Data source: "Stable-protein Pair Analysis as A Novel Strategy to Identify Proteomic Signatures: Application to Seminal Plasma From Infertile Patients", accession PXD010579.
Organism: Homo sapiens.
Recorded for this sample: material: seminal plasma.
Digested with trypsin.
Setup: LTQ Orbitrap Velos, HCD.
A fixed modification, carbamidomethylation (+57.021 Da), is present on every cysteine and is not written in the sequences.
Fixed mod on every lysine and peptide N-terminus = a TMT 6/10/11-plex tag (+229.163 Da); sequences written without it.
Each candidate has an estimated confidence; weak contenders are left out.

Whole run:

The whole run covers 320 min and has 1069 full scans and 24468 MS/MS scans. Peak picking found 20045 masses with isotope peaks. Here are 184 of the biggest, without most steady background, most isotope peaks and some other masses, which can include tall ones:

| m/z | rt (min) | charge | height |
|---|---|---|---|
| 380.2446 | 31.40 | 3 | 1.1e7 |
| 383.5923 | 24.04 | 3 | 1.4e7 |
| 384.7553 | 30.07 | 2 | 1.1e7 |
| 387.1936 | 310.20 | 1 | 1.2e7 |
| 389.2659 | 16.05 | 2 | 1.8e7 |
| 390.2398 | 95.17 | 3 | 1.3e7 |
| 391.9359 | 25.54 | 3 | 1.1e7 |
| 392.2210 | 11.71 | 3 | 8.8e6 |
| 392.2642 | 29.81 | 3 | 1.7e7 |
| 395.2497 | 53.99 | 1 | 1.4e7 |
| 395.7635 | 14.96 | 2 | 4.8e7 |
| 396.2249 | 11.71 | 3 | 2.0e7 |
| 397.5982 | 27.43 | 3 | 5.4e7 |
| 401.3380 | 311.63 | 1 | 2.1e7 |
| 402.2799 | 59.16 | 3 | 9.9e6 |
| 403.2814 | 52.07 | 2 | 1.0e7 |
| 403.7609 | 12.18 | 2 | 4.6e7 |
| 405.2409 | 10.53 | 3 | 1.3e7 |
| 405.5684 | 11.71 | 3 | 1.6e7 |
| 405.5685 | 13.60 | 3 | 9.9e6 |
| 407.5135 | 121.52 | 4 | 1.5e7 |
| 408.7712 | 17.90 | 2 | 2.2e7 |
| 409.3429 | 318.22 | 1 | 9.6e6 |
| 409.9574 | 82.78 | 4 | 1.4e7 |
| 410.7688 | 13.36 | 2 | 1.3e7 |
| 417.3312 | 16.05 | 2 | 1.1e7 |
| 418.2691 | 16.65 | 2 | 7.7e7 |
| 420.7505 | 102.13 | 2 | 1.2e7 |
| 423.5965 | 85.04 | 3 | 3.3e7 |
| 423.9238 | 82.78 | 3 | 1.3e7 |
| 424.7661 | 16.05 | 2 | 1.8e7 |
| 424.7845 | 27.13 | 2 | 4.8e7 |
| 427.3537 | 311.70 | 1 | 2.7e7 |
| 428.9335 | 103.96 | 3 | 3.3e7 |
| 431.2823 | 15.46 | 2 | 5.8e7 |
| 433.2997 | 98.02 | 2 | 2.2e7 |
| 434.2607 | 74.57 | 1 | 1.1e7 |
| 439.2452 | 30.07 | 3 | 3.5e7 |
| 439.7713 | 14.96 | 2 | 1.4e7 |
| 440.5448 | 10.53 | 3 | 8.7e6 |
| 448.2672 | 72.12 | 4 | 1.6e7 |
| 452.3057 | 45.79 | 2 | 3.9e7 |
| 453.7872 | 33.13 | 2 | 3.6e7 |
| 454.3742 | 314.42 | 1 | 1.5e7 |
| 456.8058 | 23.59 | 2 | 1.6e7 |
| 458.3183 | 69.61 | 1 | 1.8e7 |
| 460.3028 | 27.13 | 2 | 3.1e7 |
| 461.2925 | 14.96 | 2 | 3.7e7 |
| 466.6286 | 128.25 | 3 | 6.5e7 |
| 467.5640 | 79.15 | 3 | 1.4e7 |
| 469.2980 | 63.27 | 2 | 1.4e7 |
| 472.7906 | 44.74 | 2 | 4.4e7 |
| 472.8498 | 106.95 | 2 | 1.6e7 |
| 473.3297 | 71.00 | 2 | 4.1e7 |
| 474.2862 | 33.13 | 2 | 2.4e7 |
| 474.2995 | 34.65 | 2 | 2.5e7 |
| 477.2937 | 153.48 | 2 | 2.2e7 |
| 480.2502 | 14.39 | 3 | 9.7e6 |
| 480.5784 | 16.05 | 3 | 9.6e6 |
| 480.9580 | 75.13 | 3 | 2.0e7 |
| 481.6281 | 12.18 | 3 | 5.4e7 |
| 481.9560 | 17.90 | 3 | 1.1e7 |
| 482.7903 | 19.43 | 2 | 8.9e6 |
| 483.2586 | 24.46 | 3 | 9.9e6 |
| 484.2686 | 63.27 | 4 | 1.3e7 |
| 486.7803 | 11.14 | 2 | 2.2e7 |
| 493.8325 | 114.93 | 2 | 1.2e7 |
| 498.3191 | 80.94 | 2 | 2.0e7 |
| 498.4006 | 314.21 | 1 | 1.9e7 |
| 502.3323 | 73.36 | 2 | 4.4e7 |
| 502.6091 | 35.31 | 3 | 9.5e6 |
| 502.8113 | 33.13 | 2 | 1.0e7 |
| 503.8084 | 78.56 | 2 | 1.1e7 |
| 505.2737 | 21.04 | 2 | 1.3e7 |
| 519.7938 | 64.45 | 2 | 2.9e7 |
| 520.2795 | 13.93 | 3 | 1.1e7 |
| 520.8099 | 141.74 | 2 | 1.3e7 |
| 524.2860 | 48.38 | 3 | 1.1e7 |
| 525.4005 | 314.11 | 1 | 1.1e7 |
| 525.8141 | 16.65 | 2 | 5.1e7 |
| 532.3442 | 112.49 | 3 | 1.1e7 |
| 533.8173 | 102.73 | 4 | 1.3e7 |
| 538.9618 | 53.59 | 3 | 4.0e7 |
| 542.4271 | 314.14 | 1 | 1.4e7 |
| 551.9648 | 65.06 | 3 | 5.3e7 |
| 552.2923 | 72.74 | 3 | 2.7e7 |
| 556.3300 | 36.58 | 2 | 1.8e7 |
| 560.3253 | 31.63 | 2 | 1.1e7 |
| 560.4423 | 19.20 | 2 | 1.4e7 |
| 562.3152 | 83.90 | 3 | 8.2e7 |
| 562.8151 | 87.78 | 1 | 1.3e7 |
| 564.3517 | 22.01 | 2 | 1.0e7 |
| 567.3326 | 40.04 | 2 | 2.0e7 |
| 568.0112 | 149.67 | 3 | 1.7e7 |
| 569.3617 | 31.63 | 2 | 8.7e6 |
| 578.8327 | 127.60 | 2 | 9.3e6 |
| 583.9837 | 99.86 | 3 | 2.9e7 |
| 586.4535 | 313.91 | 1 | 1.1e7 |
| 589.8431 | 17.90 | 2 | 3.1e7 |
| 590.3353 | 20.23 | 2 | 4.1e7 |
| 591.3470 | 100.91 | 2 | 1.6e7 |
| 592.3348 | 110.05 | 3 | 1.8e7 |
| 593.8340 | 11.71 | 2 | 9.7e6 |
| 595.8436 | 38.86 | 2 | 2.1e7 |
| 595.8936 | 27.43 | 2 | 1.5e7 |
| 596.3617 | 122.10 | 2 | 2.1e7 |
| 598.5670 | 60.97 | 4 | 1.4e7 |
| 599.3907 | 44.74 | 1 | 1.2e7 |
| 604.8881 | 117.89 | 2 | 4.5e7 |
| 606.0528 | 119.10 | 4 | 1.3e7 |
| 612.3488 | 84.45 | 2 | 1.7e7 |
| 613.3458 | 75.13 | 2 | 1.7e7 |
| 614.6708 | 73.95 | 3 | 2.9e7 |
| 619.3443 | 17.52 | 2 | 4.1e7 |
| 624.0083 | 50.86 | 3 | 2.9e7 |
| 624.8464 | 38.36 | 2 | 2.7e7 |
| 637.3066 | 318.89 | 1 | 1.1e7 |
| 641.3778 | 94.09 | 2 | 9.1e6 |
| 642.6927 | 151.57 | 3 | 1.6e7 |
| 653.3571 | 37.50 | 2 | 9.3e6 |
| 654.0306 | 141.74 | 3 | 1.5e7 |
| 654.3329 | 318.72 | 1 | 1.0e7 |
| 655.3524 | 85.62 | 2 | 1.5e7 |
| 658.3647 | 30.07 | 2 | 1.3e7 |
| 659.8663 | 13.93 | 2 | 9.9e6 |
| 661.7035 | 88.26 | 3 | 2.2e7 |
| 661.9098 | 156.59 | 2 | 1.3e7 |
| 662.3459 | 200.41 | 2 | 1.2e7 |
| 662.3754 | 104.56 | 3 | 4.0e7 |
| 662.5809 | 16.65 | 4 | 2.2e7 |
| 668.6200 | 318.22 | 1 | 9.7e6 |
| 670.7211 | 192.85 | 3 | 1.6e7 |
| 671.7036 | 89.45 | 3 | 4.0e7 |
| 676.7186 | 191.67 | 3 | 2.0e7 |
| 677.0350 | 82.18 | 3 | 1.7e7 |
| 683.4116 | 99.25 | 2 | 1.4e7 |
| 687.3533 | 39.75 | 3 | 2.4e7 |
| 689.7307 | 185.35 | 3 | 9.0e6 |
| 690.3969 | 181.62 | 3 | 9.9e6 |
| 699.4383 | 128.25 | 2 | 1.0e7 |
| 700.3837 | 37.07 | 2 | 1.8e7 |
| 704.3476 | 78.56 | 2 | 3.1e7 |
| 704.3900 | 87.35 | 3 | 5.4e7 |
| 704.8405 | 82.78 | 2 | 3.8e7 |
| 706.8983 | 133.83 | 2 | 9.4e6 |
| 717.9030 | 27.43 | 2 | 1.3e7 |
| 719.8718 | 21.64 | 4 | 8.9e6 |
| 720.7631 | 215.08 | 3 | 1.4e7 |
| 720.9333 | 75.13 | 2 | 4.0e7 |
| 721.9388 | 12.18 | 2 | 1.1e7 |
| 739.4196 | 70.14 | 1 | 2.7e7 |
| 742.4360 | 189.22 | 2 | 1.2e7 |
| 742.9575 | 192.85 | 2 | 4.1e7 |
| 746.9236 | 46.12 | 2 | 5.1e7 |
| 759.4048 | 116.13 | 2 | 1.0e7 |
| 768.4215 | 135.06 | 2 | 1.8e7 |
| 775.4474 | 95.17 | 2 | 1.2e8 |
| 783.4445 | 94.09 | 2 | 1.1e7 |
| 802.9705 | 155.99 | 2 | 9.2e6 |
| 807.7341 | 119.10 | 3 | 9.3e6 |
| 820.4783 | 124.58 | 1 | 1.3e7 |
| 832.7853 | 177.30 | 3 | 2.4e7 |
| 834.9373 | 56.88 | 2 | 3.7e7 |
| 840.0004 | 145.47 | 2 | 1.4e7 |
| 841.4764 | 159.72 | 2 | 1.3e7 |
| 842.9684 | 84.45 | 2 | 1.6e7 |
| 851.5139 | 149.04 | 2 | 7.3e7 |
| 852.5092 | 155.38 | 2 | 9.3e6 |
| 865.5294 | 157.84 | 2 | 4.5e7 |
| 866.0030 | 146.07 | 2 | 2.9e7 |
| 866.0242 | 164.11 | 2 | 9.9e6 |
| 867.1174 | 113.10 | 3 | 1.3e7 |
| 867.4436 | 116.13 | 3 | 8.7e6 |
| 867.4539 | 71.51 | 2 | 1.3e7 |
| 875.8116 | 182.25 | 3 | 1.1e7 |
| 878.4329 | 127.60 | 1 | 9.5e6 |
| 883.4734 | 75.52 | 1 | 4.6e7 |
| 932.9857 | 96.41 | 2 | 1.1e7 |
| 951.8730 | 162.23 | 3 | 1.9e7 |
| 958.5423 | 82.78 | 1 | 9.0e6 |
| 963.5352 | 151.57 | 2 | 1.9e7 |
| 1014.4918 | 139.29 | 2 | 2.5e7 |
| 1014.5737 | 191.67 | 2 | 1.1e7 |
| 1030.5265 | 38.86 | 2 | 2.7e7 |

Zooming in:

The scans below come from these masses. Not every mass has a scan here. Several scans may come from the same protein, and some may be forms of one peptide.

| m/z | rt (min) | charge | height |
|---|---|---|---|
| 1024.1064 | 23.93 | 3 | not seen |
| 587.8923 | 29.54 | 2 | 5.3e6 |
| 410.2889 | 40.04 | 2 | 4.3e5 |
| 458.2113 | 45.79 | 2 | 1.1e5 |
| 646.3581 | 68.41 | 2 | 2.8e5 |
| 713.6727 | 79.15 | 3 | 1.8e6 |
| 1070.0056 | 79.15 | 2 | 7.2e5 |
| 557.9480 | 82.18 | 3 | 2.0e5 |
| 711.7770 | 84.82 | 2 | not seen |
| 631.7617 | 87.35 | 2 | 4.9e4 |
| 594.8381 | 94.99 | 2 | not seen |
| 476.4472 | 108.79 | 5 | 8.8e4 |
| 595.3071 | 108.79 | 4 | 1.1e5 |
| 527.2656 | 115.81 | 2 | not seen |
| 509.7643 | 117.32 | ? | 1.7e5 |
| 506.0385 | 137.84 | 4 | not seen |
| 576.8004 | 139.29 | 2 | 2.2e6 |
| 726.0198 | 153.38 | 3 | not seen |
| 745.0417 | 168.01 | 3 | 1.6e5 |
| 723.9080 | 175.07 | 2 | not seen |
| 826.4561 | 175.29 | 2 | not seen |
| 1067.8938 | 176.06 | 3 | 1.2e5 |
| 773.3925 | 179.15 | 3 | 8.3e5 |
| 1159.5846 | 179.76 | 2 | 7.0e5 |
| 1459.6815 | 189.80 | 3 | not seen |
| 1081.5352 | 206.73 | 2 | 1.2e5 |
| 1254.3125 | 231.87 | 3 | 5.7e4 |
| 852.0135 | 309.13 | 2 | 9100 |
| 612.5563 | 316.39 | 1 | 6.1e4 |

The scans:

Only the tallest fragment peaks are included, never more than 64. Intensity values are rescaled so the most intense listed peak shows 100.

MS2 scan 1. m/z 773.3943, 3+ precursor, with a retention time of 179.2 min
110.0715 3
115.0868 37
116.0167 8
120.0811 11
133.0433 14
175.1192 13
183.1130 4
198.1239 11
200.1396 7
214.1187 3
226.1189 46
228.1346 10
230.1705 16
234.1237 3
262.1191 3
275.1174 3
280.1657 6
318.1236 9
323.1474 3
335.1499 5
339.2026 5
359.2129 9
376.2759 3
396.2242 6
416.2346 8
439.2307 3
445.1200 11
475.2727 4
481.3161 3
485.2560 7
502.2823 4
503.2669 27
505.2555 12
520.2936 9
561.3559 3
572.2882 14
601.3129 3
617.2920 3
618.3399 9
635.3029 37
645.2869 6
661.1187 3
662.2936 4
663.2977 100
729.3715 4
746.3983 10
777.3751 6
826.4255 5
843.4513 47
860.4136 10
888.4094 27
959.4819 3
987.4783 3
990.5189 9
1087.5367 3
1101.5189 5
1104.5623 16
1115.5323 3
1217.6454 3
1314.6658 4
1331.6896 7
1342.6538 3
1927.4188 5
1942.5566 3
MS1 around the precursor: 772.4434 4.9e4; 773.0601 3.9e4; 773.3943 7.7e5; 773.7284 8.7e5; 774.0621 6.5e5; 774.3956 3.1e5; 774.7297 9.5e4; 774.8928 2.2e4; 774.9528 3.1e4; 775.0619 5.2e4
Best candidate: EGSCPQVNINFPQLGLCR, 99%
Explained peaks: 175.1192 (y1), 335.1499 (y2), 505.2555 (y4), 618.3399 (y5), 746.3983 (y6), 843.4513 (y7), 990.5189 (y8), 1104.5623 (y9), 1217.6454 (y10), 1331.6896 (y11), 359.2129 (b1), 416.2346 (b2), 503.2669 (b3), 663.2977 (b4), 888.4094 (b6), 987.4783 (b7), 1101.5189 (b8), 318.1236 (y2-NH3), 601.3129 (y5-NH3), 729.3715 (y6-NH3), 826.4255 (y7-NH3), 1087.5367 (y9-NH3), 1314.6658 (y11-NH3), 485.2560 (b3-H2O), 645.2869 (b4-H2O), 475.2727 (a3), 635.3029 (a4), 860.4136 (a6), 959.4819 (a7), 198.1239 (PQ-CO internal), 200.1396 (QV-CO internal), 214.1187 (VN internal), 226.1189 (PQ internal), 228.1346 (QV internal), 234.1237 (NF-CO internal), 262.1191 (NF internal), 339.2026 (PQL internal), 396.2242 (PQLG internal), 439.2307 (PQVN internal), 120.0811 (immonium F), 133.0433 (immonium C(cam)), 230.1705 (intact tag)

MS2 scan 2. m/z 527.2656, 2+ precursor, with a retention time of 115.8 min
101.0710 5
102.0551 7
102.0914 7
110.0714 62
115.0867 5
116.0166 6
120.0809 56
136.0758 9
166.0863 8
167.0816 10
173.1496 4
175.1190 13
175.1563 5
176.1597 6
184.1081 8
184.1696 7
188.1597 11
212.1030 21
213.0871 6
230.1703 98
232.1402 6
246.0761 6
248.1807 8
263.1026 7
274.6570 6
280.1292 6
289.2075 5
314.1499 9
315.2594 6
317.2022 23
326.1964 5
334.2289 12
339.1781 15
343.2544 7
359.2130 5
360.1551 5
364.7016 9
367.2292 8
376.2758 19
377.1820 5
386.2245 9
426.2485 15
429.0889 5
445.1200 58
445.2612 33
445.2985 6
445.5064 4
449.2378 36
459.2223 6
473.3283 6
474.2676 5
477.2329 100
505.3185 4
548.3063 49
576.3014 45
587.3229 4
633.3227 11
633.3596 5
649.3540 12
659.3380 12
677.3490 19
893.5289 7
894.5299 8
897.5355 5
Best candidate: SCVTPNF, 99%
Explained peaks: 166.0863 (y1), 280.1292 (y2), 377.1820 (y3), 317.2022 (b1), 477.2329 (b2), 576.3014 (b3), 677.3490 (b4), 263.1026 (y2-NH3), 360.1551 (y3-NH3), 459.2223 (b2-H2O), 659.3380 (b4-H2O), 289.2075 (a1), 449.2378 (a2), 548.3063 (a3), 649.3540 (a4), 120.0809 (immonium F), 230.1703 (intact tag)

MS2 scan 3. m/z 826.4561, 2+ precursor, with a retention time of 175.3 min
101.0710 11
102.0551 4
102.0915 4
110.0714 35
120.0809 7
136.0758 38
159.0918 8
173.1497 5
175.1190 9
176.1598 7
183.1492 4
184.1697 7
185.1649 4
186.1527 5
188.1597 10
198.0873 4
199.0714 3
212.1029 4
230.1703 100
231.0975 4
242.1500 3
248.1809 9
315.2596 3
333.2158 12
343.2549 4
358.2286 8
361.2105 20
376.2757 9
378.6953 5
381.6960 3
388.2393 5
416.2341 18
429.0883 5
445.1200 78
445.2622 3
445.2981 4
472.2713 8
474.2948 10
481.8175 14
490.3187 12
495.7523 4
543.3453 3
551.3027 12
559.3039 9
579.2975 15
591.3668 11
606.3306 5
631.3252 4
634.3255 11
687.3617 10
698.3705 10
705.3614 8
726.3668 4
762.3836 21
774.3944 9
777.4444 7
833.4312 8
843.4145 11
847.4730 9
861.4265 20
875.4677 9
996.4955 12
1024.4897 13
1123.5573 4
Best candidate: MLCAGLWTGGK, 99%
Explained peaks: 376.2757 (y1), 490.3187 (y3), 591.3668 (y4), 777.4444 (y5), 361.2105 (b1), 474.2948 (b2), 634.3255 (b3), 705.3614 (b4), 762.3836 (b5), 875.4677 (b6), 333.2158 (a1), 606.3306 (a3), 847.4730 (a6), 242.1500 (AGL internal), 159.0918 (immonium W), 230.1703 (intact tag)

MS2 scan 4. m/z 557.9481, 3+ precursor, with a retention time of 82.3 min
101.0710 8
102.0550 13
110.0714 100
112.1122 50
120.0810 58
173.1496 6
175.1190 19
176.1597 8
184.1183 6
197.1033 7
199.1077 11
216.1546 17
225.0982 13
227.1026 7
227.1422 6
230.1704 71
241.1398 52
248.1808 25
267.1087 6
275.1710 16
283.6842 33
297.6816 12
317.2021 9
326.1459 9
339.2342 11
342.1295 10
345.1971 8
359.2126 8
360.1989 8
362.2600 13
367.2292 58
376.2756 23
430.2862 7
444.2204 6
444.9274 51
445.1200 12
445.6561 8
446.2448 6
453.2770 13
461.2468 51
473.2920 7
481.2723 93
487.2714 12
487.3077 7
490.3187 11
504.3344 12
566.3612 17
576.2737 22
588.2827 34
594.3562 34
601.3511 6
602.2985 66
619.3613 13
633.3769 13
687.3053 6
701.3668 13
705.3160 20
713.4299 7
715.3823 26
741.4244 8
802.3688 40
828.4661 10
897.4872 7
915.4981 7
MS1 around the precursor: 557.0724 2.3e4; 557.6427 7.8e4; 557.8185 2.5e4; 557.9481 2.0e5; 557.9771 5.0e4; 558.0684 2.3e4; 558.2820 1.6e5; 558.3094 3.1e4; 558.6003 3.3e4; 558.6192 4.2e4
Best candidate: HNLFEPEDTGQR, 99%
Explained peaks: 175.1190 (y1), 360.1989 (y3), 461.2468 (y4), 576.2737 (y5), 705.3160 (y6), 802.3688 (y7), 367.2292 (b1), 184.1183 (b1 2+), 481.2723 (b2), 241.1398 (b2 2+), 594.3562 (b3), 297.6816 (b3 2+), 741.4244 (b4), 444.2204 (y4-NH3), 687.3053 (y6-H2O), 339.2342 (a1), 453.2770 (a2), 566.3612 (a3), 713.4299 (a4), 199.1077 (EP-CO internal), 227.1026 (EP internal), 342.1295 (PED internal), 101.0710 (immonium Q), 102.0550 (immonium E), 110.0714 (immonium H), 120.0810 (immonium F), 230.1704 (intact tag)

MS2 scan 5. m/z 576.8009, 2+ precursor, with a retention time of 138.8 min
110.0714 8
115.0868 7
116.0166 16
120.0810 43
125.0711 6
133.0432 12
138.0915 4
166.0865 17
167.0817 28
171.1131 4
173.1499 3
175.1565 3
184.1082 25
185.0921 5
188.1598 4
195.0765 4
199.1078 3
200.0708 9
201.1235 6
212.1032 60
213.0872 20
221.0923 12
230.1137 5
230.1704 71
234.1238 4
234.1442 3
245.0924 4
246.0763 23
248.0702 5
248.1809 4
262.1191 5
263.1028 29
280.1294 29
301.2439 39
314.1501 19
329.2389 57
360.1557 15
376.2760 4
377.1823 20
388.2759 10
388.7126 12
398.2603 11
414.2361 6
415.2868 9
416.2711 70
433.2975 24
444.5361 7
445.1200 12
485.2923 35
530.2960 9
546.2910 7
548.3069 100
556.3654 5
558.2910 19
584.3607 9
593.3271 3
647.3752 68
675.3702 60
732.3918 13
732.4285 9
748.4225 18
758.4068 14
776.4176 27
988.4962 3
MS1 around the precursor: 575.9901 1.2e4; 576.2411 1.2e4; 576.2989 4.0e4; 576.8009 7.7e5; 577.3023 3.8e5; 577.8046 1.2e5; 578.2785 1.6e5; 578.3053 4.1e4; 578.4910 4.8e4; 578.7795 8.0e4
Against scan 2, the neutral mass is about 99.07 Da heavier. Recurring here: scan 2's y1, y2 and y3. Shifted by that mass: scan 2's b1 to 416.2711 (b2 here), b3 to 675.3702 (b4 here), b4 to 776.4176 (b5 here).
Best candidate: VSCVTPNF, 99%
Explained peaks: 166.0865 (y1), 280.1294 (y2), 377.1823 (y3), 329.2389 (b1), 416.2711 (b2), 675.3702 (b4), 776.4176 (b5), 262.1191 (y2-H2O), 263.1028 (y2-NH3), 360.1557 (y3-NH3), 398.2603 (b2-H2O), 558.2910 (b3-H2O), 758.4068 (b5-H2O), 301.2439 (a1), 388.2759 (a2), 548.3069 (a3), 647.3752 (a4), 748.4225 (a5), 171.1131 (TP-CO internal), 184.1082 (PN-CO internal), 199.1078 (TP internal), 201.1235 (VT internal), 212.1032 (PN internal), 248.0702 (SC internal), 120.0810 (immonium F), 133.0432 (immonium C(cam)), 230.1704 (intact tag)

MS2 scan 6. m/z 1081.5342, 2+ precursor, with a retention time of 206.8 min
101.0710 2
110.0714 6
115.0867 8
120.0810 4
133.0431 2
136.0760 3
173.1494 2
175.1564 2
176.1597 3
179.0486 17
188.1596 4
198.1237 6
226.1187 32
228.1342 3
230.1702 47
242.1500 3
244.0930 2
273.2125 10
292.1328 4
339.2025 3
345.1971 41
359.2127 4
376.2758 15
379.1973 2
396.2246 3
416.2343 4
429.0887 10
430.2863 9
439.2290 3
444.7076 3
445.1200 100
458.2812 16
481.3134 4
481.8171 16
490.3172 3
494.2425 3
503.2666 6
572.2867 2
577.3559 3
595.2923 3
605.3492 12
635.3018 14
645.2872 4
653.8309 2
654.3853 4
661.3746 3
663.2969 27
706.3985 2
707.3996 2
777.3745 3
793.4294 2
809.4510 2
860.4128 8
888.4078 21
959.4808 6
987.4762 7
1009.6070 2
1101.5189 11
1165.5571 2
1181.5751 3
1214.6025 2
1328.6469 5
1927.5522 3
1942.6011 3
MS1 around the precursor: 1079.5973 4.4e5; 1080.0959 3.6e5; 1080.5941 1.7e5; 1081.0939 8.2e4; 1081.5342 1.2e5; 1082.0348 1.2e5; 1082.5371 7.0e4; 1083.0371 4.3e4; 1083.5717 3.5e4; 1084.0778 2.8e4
Against scan 1, the neutral mass is about 156.11 Da lighter. Recurring here: scan 1's b1, b2, b3, b4, b6, b7 and b8. Moved by the same mass: that scan's y2 to 179.0486 (y1 here).
Best candidate: EGSCPQVNINFPQLGLC, 99%
Explained peaks: 179.0486 (y1), 292.1328 (y2), 359.2127 (b1), 416.2343 (b2), 503.2666 (b3), 663.2969 (b4), 888.4078 (b6), 987.4762 (b7), 1101.5189 (b8), 1214.6025 (b9), 1328.6469 (b10), 645.2872 (b4-H2O), 635.3018 (a4), 860.4128 (a6), 959.4808 (a7), 339.2025 (PQL internal), 396.2246 (PQLG internal), 439.2290 (PQVN internal), 101.0710 (immonium Q), 120.0810 (immonium F), 133.0431 (immonium C(cam)), 230.1702 (intact tag)

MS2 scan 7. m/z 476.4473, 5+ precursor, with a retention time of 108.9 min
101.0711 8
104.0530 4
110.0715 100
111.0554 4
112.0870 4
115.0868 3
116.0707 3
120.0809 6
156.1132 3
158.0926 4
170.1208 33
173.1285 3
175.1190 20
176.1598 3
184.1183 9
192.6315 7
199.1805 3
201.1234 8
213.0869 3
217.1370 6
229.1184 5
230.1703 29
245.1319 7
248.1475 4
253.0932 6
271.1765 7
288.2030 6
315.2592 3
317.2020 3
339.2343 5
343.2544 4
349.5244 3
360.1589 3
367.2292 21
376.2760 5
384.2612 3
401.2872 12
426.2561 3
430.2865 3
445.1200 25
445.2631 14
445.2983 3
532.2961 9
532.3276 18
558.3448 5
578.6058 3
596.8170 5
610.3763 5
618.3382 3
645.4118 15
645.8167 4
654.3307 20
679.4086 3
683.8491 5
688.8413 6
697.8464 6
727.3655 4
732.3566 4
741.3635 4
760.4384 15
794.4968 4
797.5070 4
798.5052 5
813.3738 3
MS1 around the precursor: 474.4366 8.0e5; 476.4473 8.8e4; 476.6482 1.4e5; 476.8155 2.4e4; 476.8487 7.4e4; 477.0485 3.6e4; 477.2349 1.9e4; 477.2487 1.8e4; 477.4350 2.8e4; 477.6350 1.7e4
Best candidate: HQSLRPDEDSSHDLMLLR, 99%
Explained peaks: 175.1190 (y1), 288.2030 (y2), 401.2872 (y3), 532.3276 (y4), 645.4118 (y5), 760.4384 (y6), 367.2292 (b1), 184.1183 (b1 2+), 248.1475 (b2 2+), 426.2561 (b5 2+), 532.2961 (b7 2+), 596.8170 (b8 2+), 654.3307 (b9 2+), 697.8464 (b10 2+), 741.3635 (b11 2+), 578.6058 (b13 3+), 158.0926 (y1-NH3), 271.1765 (y2-NH3), 384.2612 (y3-NH3), 192.6315 (y3-NH3 2+), 645.8167 (b9-NH3 2+), 688.8413 (b10-H2O 2+), 732.3566 (b11-H2O 2+), 339.2343 (a1), 173.1285 (SL-CO internal), 201.1234 (SL internal), 213.0869 (PD internal), 217.1370 (LM-CO internal), 229.1184 (DL internal), 245.1319 (LM internal), 253.0932 (HD internal), 360.1589 (DLM internal), 101.0711 (immonium Q), 104.0530 (immonium M), 110.0715 (immonium H), 112.0870 (immonium R-NH3), 230.1703 (intact tag)

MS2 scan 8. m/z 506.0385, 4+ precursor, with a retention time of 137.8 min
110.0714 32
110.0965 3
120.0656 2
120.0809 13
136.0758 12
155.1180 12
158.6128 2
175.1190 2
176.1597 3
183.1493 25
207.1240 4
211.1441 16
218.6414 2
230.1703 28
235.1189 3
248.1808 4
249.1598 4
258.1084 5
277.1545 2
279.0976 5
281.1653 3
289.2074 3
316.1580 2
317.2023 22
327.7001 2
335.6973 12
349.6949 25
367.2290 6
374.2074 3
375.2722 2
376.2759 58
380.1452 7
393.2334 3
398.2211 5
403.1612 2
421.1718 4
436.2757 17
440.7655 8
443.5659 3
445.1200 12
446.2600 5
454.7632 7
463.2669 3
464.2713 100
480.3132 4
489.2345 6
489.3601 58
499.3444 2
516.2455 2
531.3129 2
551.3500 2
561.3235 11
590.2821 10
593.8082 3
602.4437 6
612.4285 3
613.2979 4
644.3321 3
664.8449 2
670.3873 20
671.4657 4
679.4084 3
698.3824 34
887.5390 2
Best candidate: SFPHPLYNM[+15.9949]SLLK, 99%
Explained peaks: 376.2759 (y1), 489.3601 (y2), 602.4437 (y3), 317.2023 (b1), 464.2713 (b2), 561.3235 (b3), 698.3824 (b4), 349.6949 (b4 2+), 398.2211 (b5 2+), 454.7632 (b6 2+), 671.4657 (y4-H2O), 446.2600 (b2-H2O), 289.2074 (a1), 436.2757 (a2), 670.3873 (a4), 183.1493 (PL-CO internal), 207.1240 (PH-CO internal), 211.1441 (PL internal), 235.1189 (PH internal), 249.1598 (LY-CO internal), 277.1545 (LY internal), 374.2074 (PLY internal), 110.0714 (immonium H), 120.0809 (immonium F), 136.0758 (immonium Y), 230.1703 (intact tag)

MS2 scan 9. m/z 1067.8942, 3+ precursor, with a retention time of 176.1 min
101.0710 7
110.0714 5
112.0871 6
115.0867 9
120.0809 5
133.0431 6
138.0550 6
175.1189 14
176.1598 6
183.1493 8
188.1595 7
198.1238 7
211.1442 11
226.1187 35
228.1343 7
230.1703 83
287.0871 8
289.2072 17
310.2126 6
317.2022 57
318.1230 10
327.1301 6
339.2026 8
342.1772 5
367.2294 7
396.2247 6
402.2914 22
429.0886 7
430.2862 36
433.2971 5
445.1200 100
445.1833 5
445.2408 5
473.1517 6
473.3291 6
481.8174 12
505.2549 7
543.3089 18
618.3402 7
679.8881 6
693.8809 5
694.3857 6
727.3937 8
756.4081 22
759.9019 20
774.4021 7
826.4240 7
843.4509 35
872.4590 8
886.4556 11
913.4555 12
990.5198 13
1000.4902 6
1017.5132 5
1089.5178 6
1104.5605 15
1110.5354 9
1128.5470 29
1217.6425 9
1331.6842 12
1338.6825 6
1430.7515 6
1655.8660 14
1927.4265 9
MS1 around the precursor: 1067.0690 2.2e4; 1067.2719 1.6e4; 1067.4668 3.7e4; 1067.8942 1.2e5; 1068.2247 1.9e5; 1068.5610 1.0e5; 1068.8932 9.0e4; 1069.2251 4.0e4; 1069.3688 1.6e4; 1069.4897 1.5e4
Relative to scan 1, the neutral mass is about 883.50 Da heavier. The peaks in common include that scan's y1, y4, y5, y7, y8, y9, y10 and y11.
Best candidate: SLPNDKEGSCPQVNINFPQLGLCR, 99%
Explained peaks: 175.1189 (y1), 505.2549 (y4), 618.3402 (y5), 843.4509 (y7), 990.5198 (y8), 1104.5605 (y9), 1217.6425 (y10), 1331.6842 (y11), 1430.7515 (y12), 1655.8660 (y14), 317.2022 (b1), 430.2862 (b2), 756.4081 (b5), 693.8809 (b9 2+), 886.4556 (b12 2+), 318.1230 (y2-NH3), 826.4240 (y7-NH3), 289.2072 (a1), 402.2914 (a2), 327.1301 (PND internal), 339.2026 (PQL internal), 342.1772 (QVN internal), 396.2247 (PQLG internal), 101.0710 (immonium Q), 112.0871 (immonium R-NH3), 120.0809 (immonium F), 133.0431 (immonium C(cam)), 230.1703 (intact tag), 694.3857 (b9 2+ isotope)

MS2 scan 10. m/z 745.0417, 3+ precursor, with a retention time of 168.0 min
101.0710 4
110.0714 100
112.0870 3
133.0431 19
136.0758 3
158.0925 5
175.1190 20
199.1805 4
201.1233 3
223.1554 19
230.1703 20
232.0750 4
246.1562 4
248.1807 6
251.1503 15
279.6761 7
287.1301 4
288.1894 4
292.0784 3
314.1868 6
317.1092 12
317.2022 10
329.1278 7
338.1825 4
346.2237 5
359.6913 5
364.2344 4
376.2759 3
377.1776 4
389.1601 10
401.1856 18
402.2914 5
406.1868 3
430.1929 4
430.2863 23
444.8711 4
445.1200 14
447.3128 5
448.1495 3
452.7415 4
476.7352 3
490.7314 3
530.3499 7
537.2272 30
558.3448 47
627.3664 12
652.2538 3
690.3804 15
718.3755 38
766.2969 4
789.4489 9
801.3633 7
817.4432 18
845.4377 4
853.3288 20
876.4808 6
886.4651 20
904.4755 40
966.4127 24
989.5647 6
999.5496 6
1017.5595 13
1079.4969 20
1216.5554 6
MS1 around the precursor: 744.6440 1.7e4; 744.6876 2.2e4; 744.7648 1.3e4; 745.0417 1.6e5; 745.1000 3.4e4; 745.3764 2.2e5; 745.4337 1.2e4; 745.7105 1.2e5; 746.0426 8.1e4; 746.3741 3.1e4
Best candidate: SLQCVSLHLLSNDMCAR, 99%
Explained peaks: 175.1190 (y1), 246.1562 (y2), 406.1868 (y3), 537.2272 (y4), 652.2538 (y5), 766.2969 (y6), 853.3288 (y7), 966.4127 (y8), 1079.4969 (y9), 1216.5554 (y10), 317.2022 (b1), 430.2863 (b2), 558.3448 (b3), 718.3755 (b4), 817.4432 (b5), 904.4755 (b6), 1017.5595 (b7), 158.0925 (y1-NH3), 389.1601 (y3-NH3), 886.4651 (b6-H2O), 999.5496 (b7-H2O), 402.2914 (a2), 530.3499 (a3), 690.3804 (a4), 789.4489 (a5), 876.4808 (a6), 989.5647 (a7), 201.1233 (SL internal), 223.1554 (LH-CO internal), 232.0750 (CA internal), 251.1503 (LH internal), 292.0784 (MC internal), 317.1092 (SND internal), 338.1825 (SLH internal), 364.2344 (LHL internal), 430.1929 (LSND internal), 448.1495 (SNDM internal), 101.0710 (immonium Q), 110.0714 (immonium H), 112.0870 (immonium R-NH3), 133.0431 (immonium C(cam)), 230.1703 (intact tag)

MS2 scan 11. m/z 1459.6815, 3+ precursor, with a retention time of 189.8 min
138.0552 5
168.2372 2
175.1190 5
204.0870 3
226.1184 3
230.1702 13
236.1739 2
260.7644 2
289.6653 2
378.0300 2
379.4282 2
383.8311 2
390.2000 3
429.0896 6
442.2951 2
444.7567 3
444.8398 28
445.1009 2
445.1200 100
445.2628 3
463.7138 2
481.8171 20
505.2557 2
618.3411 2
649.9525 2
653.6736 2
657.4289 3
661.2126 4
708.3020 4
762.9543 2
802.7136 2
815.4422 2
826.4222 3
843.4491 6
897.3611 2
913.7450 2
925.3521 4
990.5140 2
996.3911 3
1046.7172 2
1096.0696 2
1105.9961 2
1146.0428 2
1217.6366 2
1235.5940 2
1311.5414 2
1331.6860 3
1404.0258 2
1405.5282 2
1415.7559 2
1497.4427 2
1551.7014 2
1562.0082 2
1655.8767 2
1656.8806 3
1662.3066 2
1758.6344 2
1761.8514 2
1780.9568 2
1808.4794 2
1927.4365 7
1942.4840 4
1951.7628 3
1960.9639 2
Best candidate: CCSAGCATFCSLPNDKEGSCPQVNINFPQLGLCR picked at isotope +1, 90%
Explained peaks: 175.1190 (y1), 505.2557 (y4), 618.3411 (y5), 843.4491 (y7), 990.5140 (y8), 1217.6366 (y10), 1331.6860 (y11), 1655.8767 (y14), 390.2000 (b1), 708.3020 (b4), 925.3521 (b6), 996.3911 (b7), 826.4222 (y7-NH3), 897.3611 (a6), 230.1702 (intact tag), 1656.8806 (y14 isotope)

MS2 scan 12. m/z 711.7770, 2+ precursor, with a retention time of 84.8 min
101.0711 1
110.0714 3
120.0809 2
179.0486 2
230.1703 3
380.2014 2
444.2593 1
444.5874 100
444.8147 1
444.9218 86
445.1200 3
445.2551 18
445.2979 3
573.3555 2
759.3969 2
Best candidate: CCSAGCATFC, 60%
Explained peaks: 179.0486 (y1), 120.0809 (immonium F), 230.1703 (intact tag)

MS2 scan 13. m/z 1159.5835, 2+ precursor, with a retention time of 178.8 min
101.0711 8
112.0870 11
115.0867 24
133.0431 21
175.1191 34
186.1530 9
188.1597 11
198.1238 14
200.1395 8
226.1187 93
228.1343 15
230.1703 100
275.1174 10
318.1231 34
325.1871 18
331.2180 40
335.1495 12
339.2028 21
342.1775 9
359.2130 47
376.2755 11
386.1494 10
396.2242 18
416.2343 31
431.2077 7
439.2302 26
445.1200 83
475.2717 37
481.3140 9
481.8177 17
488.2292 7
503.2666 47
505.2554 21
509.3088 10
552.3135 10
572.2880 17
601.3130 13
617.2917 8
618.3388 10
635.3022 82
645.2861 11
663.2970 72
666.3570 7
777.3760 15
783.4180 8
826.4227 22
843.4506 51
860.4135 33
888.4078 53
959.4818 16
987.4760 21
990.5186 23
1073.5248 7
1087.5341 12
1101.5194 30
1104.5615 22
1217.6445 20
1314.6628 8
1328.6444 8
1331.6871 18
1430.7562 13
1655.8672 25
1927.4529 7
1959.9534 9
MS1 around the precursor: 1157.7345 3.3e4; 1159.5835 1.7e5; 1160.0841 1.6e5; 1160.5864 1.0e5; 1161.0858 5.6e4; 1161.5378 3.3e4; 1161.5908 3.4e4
The same neutral mass as scan 1, in a different charge state and at about the same time. Shared peaks include that scan's y2, y4, y5, y7, y8, y9, y10 and y11.
Best candidate: EGSCPQVNINFPQLGLCR, 99%
Explained peaks: 175.1191 (y1), 335.1495 (y2), 505.2554 (y4), 618.3388 (y5), 843.4506 (y7), 990.5186 (y8), 1104.5615 (y9), 1217.6445 (y10), 1331.6871 (y11), 1430.7562 (y12), 1655.8672 (y14), 1959.9534 (y17), 359.2130 (b1), 416.2343 (b2), 503.2666 (b3), 663.2970 (b4), 888.4078 (b6), 987.4760 (b7), 1101.5194 (b8), 1328.6444 (b10), 318.1231 (y2-NH3), 431.2077 (y3-NH3), 488.2292 (y4-NH3), 601.3130 (y5-NH3), 826.4227 (y7-NH3), 1087.5341 (y9-NH3), 1314.6628 (y11-NH3), 645.2861 (b4-H2O), 331.2180 (a1), 475.2717 (a3), 635.3022 (a4), 860.4135 (a6), 959.4818 (a7), 1073.5248 (a8), 198.1238 (PQ-CO internal), 200.1395 (QV-CO internal), 226.1187 (PQ internal), 228.1343 (QV internal), 325.1871 (PQV internal), 339.2028 (PQL internal), 342.1775 (QVN internal), 386.1494 (CPQ internal), 396.2242 (PQLG internal), 439.2302 (PQVN internal), 509.3088 (PQLGL internal), 552.3135 (PQVNI internal), 666.3570 (PQVNIN internal), 101.0711 (immonium Q), 112.0870 (immonium R-NH3), 133.0431 (immonium C(cam)), 230.1703 (intact tag)

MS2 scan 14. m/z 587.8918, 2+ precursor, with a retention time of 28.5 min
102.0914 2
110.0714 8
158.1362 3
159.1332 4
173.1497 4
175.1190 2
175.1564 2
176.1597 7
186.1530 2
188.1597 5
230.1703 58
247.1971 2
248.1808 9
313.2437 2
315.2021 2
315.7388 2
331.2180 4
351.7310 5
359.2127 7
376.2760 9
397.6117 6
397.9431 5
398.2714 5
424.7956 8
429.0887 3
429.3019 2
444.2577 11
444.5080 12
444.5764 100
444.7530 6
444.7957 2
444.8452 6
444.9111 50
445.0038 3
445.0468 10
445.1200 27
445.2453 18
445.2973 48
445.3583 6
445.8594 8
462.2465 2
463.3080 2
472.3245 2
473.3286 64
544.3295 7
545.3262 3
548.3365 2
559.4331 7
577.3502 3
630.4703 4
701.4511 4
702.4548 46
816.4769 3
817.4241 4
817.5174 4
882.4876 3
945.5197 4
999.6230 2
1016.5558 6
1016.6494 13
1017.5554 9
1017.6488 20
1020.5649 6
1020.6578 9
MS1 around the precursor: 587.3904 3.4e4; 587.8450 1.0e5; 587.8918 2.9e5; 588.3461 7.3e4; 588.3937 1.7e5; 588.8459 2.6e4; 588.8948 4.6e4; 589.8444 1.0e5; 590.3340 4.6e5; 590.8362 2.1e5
Best candidate: unassigned

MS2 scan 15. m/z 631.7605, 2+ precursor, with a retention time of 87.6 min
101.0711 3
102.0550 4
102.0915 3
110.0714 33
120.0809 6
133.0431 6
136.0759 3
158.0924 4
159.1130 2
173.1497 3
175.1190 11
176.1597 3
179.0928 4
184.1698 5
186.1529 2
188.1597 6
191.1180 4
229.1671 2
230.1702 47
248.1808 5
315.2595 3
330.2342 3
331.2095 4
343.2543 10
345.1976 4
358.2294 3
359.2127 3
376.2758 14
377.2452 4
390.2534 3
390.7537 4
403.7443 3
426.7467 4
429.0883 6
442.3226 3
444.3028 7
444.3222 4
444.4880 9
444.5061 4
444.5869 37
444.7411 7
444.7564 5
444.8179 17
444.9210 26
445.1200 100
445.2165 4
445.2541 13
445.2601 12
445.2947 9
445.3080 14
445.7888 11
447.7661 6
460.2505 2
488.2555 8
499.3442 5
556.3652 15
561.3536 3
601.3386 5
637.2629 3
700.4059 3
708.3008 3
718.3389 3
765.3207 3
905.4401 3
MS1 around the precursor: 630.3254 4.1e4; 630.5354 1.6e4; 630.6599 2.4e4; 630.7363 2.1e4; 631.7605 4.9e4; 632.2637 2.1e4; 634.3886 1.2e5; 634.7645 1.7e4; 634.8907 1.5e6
Best candidate: no peptide assigned

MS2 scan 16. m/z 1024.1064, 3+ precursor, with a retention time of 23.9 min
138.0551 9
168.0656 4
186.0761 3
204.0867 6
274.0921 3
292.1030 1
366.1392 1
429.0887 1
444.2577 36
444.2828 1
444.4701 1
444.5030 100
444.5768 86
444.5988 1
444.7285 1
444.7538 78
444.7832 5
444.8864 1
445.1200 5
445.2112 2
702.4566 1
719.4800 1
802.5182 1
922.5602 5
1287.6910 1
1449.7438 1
Best candidate: unknown

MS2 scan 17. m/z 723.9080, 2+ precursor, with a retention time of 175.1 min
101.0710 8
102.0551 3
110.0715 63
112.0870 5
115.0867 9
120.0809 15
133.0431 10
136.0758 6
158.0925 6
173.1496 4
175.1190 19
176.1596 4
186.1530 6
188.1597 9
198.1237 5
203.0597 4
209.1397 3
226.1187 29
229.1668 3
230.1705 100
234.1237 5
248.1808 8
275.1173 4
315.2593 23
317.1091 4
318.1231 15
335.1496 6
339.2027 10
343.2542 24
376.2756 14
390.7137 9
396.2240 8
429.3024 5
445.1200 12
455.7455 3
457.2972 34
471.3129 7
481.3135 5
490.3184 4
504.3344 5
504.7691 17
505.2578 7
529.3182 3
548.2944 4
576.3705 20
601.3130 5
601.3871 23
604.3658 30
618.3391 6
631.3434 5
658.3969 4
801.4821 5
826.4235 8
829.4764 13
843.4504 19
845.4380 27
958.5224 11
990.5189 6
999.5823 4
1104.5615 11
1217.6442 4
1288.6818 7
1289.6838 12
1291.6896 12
Compared with scan 13, the neutral mass is about 871.35 Da lighter. Recurring here: scan 13's y1, y2, y4, y5, y7, y8 and y9. Shifted by that mass: scan 13's b10 to 457.2972 (b2 here).
Best candidate: INFPQLGLCR, 99%
Explained peaks: 175.1190 (y1), 335.1496 (y2), 505.2578 (y4), 618.3391 (y5), 843.4504 (y7), 990.5189 (y8), 1104.5615 (y9), 343.2542 (b1), 457.2972 (b2), 604.3658 (b3), 829.4764 (b5), 999.5823 (b7), 158.0925 (y1-NH3), 318.1231 (y2-NH3), 601.3130 (y5-NH3), 826.4235 (y7-NH3), 315.2593 (a1), 429.3024 (a2), 576.3705 (a3), 801.4821 (a5), 339.2027 (PQL internal), 396.2240 (PQLG internal), 101.0710 (immonium Q), 112.0870 (immonium R-NH3), 120.0809 (immonium F), 133.0431 (immonium C(cam)), 230.1705 (intact tag)

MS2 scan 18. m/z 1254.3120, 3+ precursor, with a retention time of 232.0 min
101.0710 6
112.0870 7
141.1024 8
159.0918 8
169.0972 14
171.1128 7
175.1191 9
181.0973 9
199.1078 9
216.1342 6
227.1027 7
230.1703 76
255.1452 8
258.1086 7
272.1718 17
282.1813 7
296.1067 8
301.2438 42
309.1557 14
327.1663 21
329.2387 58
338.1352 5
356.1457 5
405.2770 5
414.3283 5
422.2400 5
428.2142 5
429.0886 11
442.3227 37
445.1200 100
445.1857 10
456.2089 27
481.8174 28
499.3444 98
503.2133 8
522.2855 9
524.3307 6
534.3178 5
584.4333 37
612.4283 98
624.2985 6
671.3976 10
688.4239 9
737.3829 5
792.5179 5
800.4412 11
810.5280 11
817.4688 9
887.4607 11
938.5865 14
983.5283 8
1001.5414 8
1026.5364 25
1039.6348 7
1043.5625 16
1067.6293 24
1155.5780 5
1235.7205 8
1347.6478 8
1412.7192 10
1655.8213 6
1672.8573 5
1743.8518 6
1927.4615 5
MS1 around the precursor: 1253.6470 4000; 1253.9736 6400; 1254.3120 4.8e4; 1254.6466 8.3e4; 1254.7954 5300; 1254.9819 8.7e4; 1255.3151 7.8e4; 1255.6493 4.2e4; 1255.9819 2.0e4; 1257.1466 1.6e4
Best candidate: VLGLPTQEPALGTTCYASGWGSIEPEEFLRPR, 90%
Explained peaks: 175.1191 (y1), 272.1718 (y2), 688.4239 (y5), 817.4688 (y6), 1043.5625 (y8), 522.2855 (y8 2+), 1672.8573 (y14), 1347.6478 (y24 2+), 329.2387 (b1), 442.3227 (b2), 499.3444 (b3), 612.4283 (b4), 810.5280 (b6), 938.5865 (b7), 1067.6293 (b8), 1235.7205 (b10), 255.1452 (y2-NH3), 524.3307 (y4-NH3), 671.3976 (y5-NH3), 800.4412 (y6-NH3), 1026.5364 (y8-NH3), 1155.5780 (y9-NH3), 1412.7192 (y12-NH3), 1655.8213 (y14-NH3), 792.5179 (b6-H2O), 301.2438 (a1), 414.3283 (a2), 584.4333 (a4), 1039.6348 (a8), 141.1024 (PA-CO internal), 169.0972 (PA internal), 171.1128 (LG internal), 181.0973 (PT-H2O internal), 199.1078 (PT internal), 227.1027 (EP internal), 258.1086 (QE internal), 282.1813 (PAL internal), 309.1557 (PTQ-H2O internal), 327.1663 (PTQ internal), 338.1352 (EPE-H2O internal), 356.1457 (EPE internal), 456.2089 (PTQE internal), 503.2133 (PEEF internal), 624.2985 (PTQEPA internal), 101.0710 (immonium Q), 112.0870 (immonium R-NH3), 159.0918 (immonium W), 230.1703 (intact tag)

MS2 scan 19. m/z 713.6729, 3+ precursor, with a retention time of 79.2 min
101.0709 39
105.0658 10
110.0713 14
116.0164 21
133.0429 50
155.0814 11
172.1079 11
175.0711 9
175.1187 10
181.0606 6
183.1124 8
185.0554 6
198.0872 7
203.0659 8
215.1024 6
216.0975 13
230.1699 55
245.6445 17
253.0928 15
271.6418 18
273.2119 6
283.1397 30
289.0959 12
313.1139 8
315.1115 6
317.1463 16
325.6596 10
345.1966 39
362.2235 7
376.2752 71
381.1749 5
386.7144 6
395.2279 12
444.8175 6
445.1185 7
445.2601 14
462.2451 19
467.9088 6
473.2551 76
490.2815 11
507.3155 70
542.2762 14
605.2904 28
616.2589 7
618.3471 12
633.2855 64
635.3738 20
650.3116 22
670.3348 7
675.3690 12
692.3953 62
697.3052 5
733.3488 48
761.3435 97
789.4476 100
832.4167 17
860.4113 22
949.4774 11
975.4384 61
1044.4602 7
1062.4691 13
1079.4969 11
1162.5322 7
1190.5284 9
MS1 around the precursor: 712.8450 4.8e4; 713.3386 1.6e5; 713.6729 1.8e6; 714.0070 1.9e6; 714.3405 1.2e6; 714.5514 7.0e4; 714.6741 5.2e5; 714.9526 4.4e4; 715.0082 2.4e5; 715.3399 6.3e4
Best candidate: DQCQVDSQCPGQMK, 99%
Explained peaks: 376.2752 (y1), 507.3155 (y2), 635.3738 (y3), 692.3953 (y4), 789.4476 (y5), 395.2279 (y5 2+), 949.4774 (y6), 345.1966 (b1), 473.2551 (b2), 633.2855 (b3), 761.3435 (b4), 860.4113 (b5), 975.4384 (b6), 1062.4691 (b7), 1190.5284 (b8), 618.3471 (y3-NH3), 675.3690 (y4-NH3), 386.7144 (y5-NH3 2+), 616.2589 (b3-NH3), 1044.4602 (b7-H2O), 445.2601 (a2), 605.2904 (a3), 733.3488 (a4), 832.4167 (a5), 1162.5322 (a8), 155.0814 (PG internal), 175.0711 (DS-CO internal), 185.0554 (DS-H2O internal), 198.0872 (SQ-H2O internal), 203.0659 (DS internal), 215.1024 (VD internal), 216.0975 (SQ internal), 283.1397 (PGQ internal), 289.0959 (QC internal), 315.1115 (CPG internal), 101.0709 (immonium Q), 133.0429 (immonium C(cam)), 230.1699 (intact tag)

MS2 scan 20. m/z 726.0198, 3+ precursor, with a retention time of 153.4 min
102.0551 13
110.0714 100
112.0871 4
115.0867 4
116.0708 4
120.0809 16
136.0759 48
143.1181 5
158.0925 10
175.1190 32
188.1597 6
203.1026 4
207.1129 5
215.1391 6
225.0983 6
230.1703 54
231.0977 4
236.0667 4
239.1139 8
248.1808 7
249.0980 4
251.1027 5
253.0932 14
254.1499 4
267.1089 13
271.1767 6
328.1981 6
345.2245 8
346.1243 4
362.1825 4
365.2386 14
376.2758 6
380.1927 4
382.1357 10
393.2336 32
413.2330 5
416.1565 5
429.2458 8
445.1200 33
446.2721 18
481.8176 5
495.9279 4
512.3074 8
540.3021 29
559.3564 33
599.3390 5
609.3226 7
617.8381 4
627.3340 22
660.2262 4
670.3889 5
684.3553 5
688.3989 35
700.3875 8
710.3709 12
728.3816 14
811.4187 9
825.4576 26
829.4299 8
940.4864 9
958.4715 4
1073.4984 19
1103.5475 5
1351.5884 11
Best candidate: YFSTTEDYDHEITGLR, 99%
Explained peaks: 175.1190 (y1), 345.2245 (y3), 446.2721 (y4), 559.3564 (y5), 688.3989 (y6), 825.4576 (y7), 413.2330 (y7 2+), 940.4864 (y8), 1103.5475 (y9), 393.2336 (b1), 540.3021 (b2), 627.3340 (b3), 728.3816 (b4), 829.4299 (b5), 958.4715 (b6), 1073.4984 (b7), 1351.5884 (b9), 158.0925 (y1-NH3), 271.1767 (y2-NH3), 328.1981 (y3-NH3), 429.2458 (y4-NH3), 670.3889 (y6-H2O), 609.3226 (b3-H2O), 710.3709 (b4-H2O), 811.4187 (b5-H2O), 365.2386 (a1), 512.3074 (a2), 599.3390 (a3), 700.3875 (a4), 203.1026 (TT internal), 215.1391 (IT internal), 225.0983 (DH-CO internal), 231.0977 (TE internal), 239.1139 (HE-CO internal), 249.0980 (HE-H2O internal), 253.0932 (DH internal), 267.1089 (HE internal), 346.1243 (TED internal), 362.1825 (HEI-H2O internal), 380.1927 (HEI internal), 382.1357 (DHE internal), 416.1565 (YDH internal), 102.0551 (immonium E), 110.0714 (immonium H), 112.0871 (immonium R-NH3), 120.0809 (immonium F), 136.0759 (immonium Y), 230.1703 (intact tag)

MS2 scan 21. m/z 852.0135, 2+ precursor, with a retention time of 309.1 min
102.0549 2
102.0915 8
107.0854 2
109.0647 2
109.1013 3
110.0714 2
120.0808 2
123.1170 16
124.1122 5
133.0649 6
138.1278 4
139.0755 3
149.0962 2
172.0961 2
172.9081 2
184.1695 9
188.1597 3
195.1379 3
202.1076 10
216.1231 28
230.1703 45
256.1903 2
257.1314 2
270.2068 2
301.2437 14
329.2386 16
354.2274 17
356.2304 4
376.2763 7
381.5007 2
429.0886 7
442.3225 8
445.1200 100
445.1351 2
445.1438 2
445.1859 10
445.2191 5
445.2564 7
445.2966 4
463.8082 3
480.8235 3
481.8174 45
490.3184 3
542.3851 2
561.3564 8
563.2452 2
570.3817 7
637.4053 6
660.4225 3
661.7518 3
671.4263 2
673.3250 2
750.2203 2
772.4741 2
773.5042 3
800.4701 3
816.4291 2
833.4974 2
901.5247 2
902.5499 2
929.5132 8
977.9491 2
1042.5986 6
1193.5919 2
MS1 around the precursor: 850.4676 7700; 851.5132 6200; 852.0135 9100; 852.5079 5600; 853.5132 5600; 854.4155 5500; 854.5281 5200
Best candidate: QSLIEELQRK picked at isotope +1, 50%
Explained peaks: 376.2763 (y1), 660.4225 (y3), 773.5042 (y4), 902.5499 (y5), 445.2564 (b2), 671.4263 (b4), 800.4701 (b5), 929.5132 (b6), 1042.5986 (b7), 772.4741 (a5), 102.0549 (immonium E), 230.1703 (intact tag)

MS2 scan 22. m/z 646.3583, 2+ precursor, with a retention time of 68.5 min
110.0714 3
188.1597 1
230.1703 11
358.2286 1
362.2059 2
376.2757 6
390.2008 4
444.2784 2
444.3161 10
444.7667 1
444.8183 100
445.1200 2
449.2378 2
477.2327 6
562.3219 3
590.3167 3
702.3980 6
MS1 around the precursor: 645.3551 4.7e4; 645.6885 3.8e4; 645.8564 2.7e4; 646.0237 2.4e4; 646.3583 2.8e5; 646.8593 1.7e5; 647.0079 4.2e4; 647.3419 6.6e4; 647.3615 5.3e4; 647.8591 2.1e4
Best candidate: CSLPNDK, 95%
Explained peaks: 376.2757 (y1), 702.3980 (y4), 390.2008 (b1), 477.2327 (b2), 590.3167 (b3), 362.2059 (a1), 449.2378 (a2), 562.3219 (a3), 230.1703 (intact tag)

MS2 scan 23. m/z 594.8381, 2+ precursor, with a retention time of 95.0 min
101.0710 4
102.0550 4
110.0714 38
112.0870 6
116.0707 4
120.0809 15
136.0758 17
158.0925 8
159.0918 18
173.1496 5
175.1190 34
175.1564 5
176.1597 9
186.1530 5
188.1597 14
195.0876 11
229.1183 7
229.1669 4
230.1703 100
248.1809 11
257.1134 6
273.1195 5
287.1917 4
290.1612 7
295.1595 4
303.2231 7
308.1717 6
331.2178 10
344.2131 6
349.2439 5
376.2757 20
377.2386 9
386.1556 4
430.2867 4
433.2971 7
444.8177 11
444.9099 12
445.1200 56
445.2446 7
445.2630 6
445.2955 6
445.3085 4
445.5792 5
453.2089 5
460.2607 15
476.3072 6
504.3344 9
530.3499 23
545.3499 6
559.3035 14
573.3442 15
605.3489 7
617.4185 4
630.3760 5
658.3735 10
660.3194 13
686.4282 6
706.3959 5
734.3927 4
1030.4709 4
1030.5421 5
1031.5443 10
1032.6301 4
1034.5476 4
Best candidate: NSQVWLGR, 90%
Explained peaks: 175.1190 (y1), 630.3760 (y5), 344.2131 (b1), 559.3035 (b3), 658.3735 (b4), 158.0925 (y1-NH3), 101.0710 (immonium Q), 112.0870 (immonium R-NH3), 159.0918 (immonium W), 230.1703 (intact tag)

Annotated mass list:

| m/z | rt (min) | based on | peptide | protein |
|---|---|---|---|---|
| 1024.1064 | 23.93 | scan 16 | unknown | - |
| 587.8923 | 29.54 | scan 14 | unknown | - |
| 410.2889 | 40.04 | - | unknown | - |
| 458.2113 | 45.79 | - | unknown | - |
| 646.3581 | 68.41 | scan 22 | CSLPNDK | WFDC2 |
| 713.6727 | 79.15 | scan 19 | DQCQVDSQCPGQMK | WFDC2 |
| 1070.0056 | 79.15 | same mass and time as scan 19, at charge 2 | DQCQVDSQCPGQMK | WFDC2 |
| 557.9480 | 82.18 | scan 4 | HNLFEPEDTGQR | KLK2 |
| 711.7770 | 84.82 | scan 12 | CCSAGCATFC (uncertain) | WFDC2, if the peptide is right |
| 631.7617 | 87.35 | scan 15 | unknown | - |
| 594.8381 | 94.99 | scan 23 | NSQVWLGR | KLK2 |
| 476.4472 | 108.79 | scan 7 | HQSLRPDEDSSHDLMLLR | KLK2 |
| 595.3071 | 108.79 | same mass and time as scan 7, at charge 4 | HQSLRPDEDSSHDLMLLR | KLK2 |
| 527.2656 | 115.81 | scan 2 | SCVTPNF | WFDC2 |
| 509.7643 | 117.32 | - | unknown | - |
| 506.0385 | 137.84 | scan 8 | SFPHPLYNM[+15.9949]SLLK | KLK2 |
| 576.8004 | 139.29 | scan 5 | VSCVTPNF | WFDC2 |
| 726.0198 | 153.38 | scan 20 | YFSTTEDYDHEITGLR | ZG16B |
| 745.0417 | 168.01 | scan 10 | SLQCVSLHLLSNDMCAR | KLK2 |
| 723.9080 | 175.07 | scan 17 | INFPQLGLCR | WFDC2 |
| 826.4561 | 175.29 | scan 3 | MLCAGLWTGGK | KLK2 |
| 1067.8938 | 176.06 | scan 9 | SLPNDKEGSCPQVNINFPQLGLCR | WFDC2 |
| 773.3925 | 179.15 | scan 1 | EGSCPQVNINFPQLGLCR | WFDC2 |
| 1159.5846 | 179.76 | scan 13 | EGSCPQVNINFPQLGLCR | WFDC2 |
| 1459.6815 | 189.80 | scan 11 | CCSAGCATFCSLPNDKEGSCPQVNINFPQLGLCR picked at isotope +1 | WFDC2 |
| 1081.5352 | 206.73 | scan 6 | EGSCPQVNINFPQLGLC | WFDC2 |
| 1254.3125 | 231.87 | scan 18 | VLGLPTQEPALGTTCYASGWGSIEPEEFLRPR | KLK2 |
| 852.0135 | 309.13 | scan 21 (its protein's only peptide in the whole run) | QSLIEELQRK picked at isotope +1 (only a guess) | CEP290, if the peptide is right (rests on one peptide) |
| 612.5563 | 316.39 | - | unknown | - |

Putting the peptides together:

- Scans 1, 2, 5, 6, 9, 11, 13, 17, 19 and 22: 9 peptides of WAP four-disulfide core domain protein 2 (WFDC2, Q14508). These scans cover residues 61-108 and 117-124 of its 124 residues. Scan 12 may belong here too.
- Scans 3, 4, 7, 8, 10, 18 and 23: 7 peptides of Kallikrein-2 (KLK2, P20151). These scans cover residues 70-89, 95-125, 138-186 and 196-206 of its 261 residues.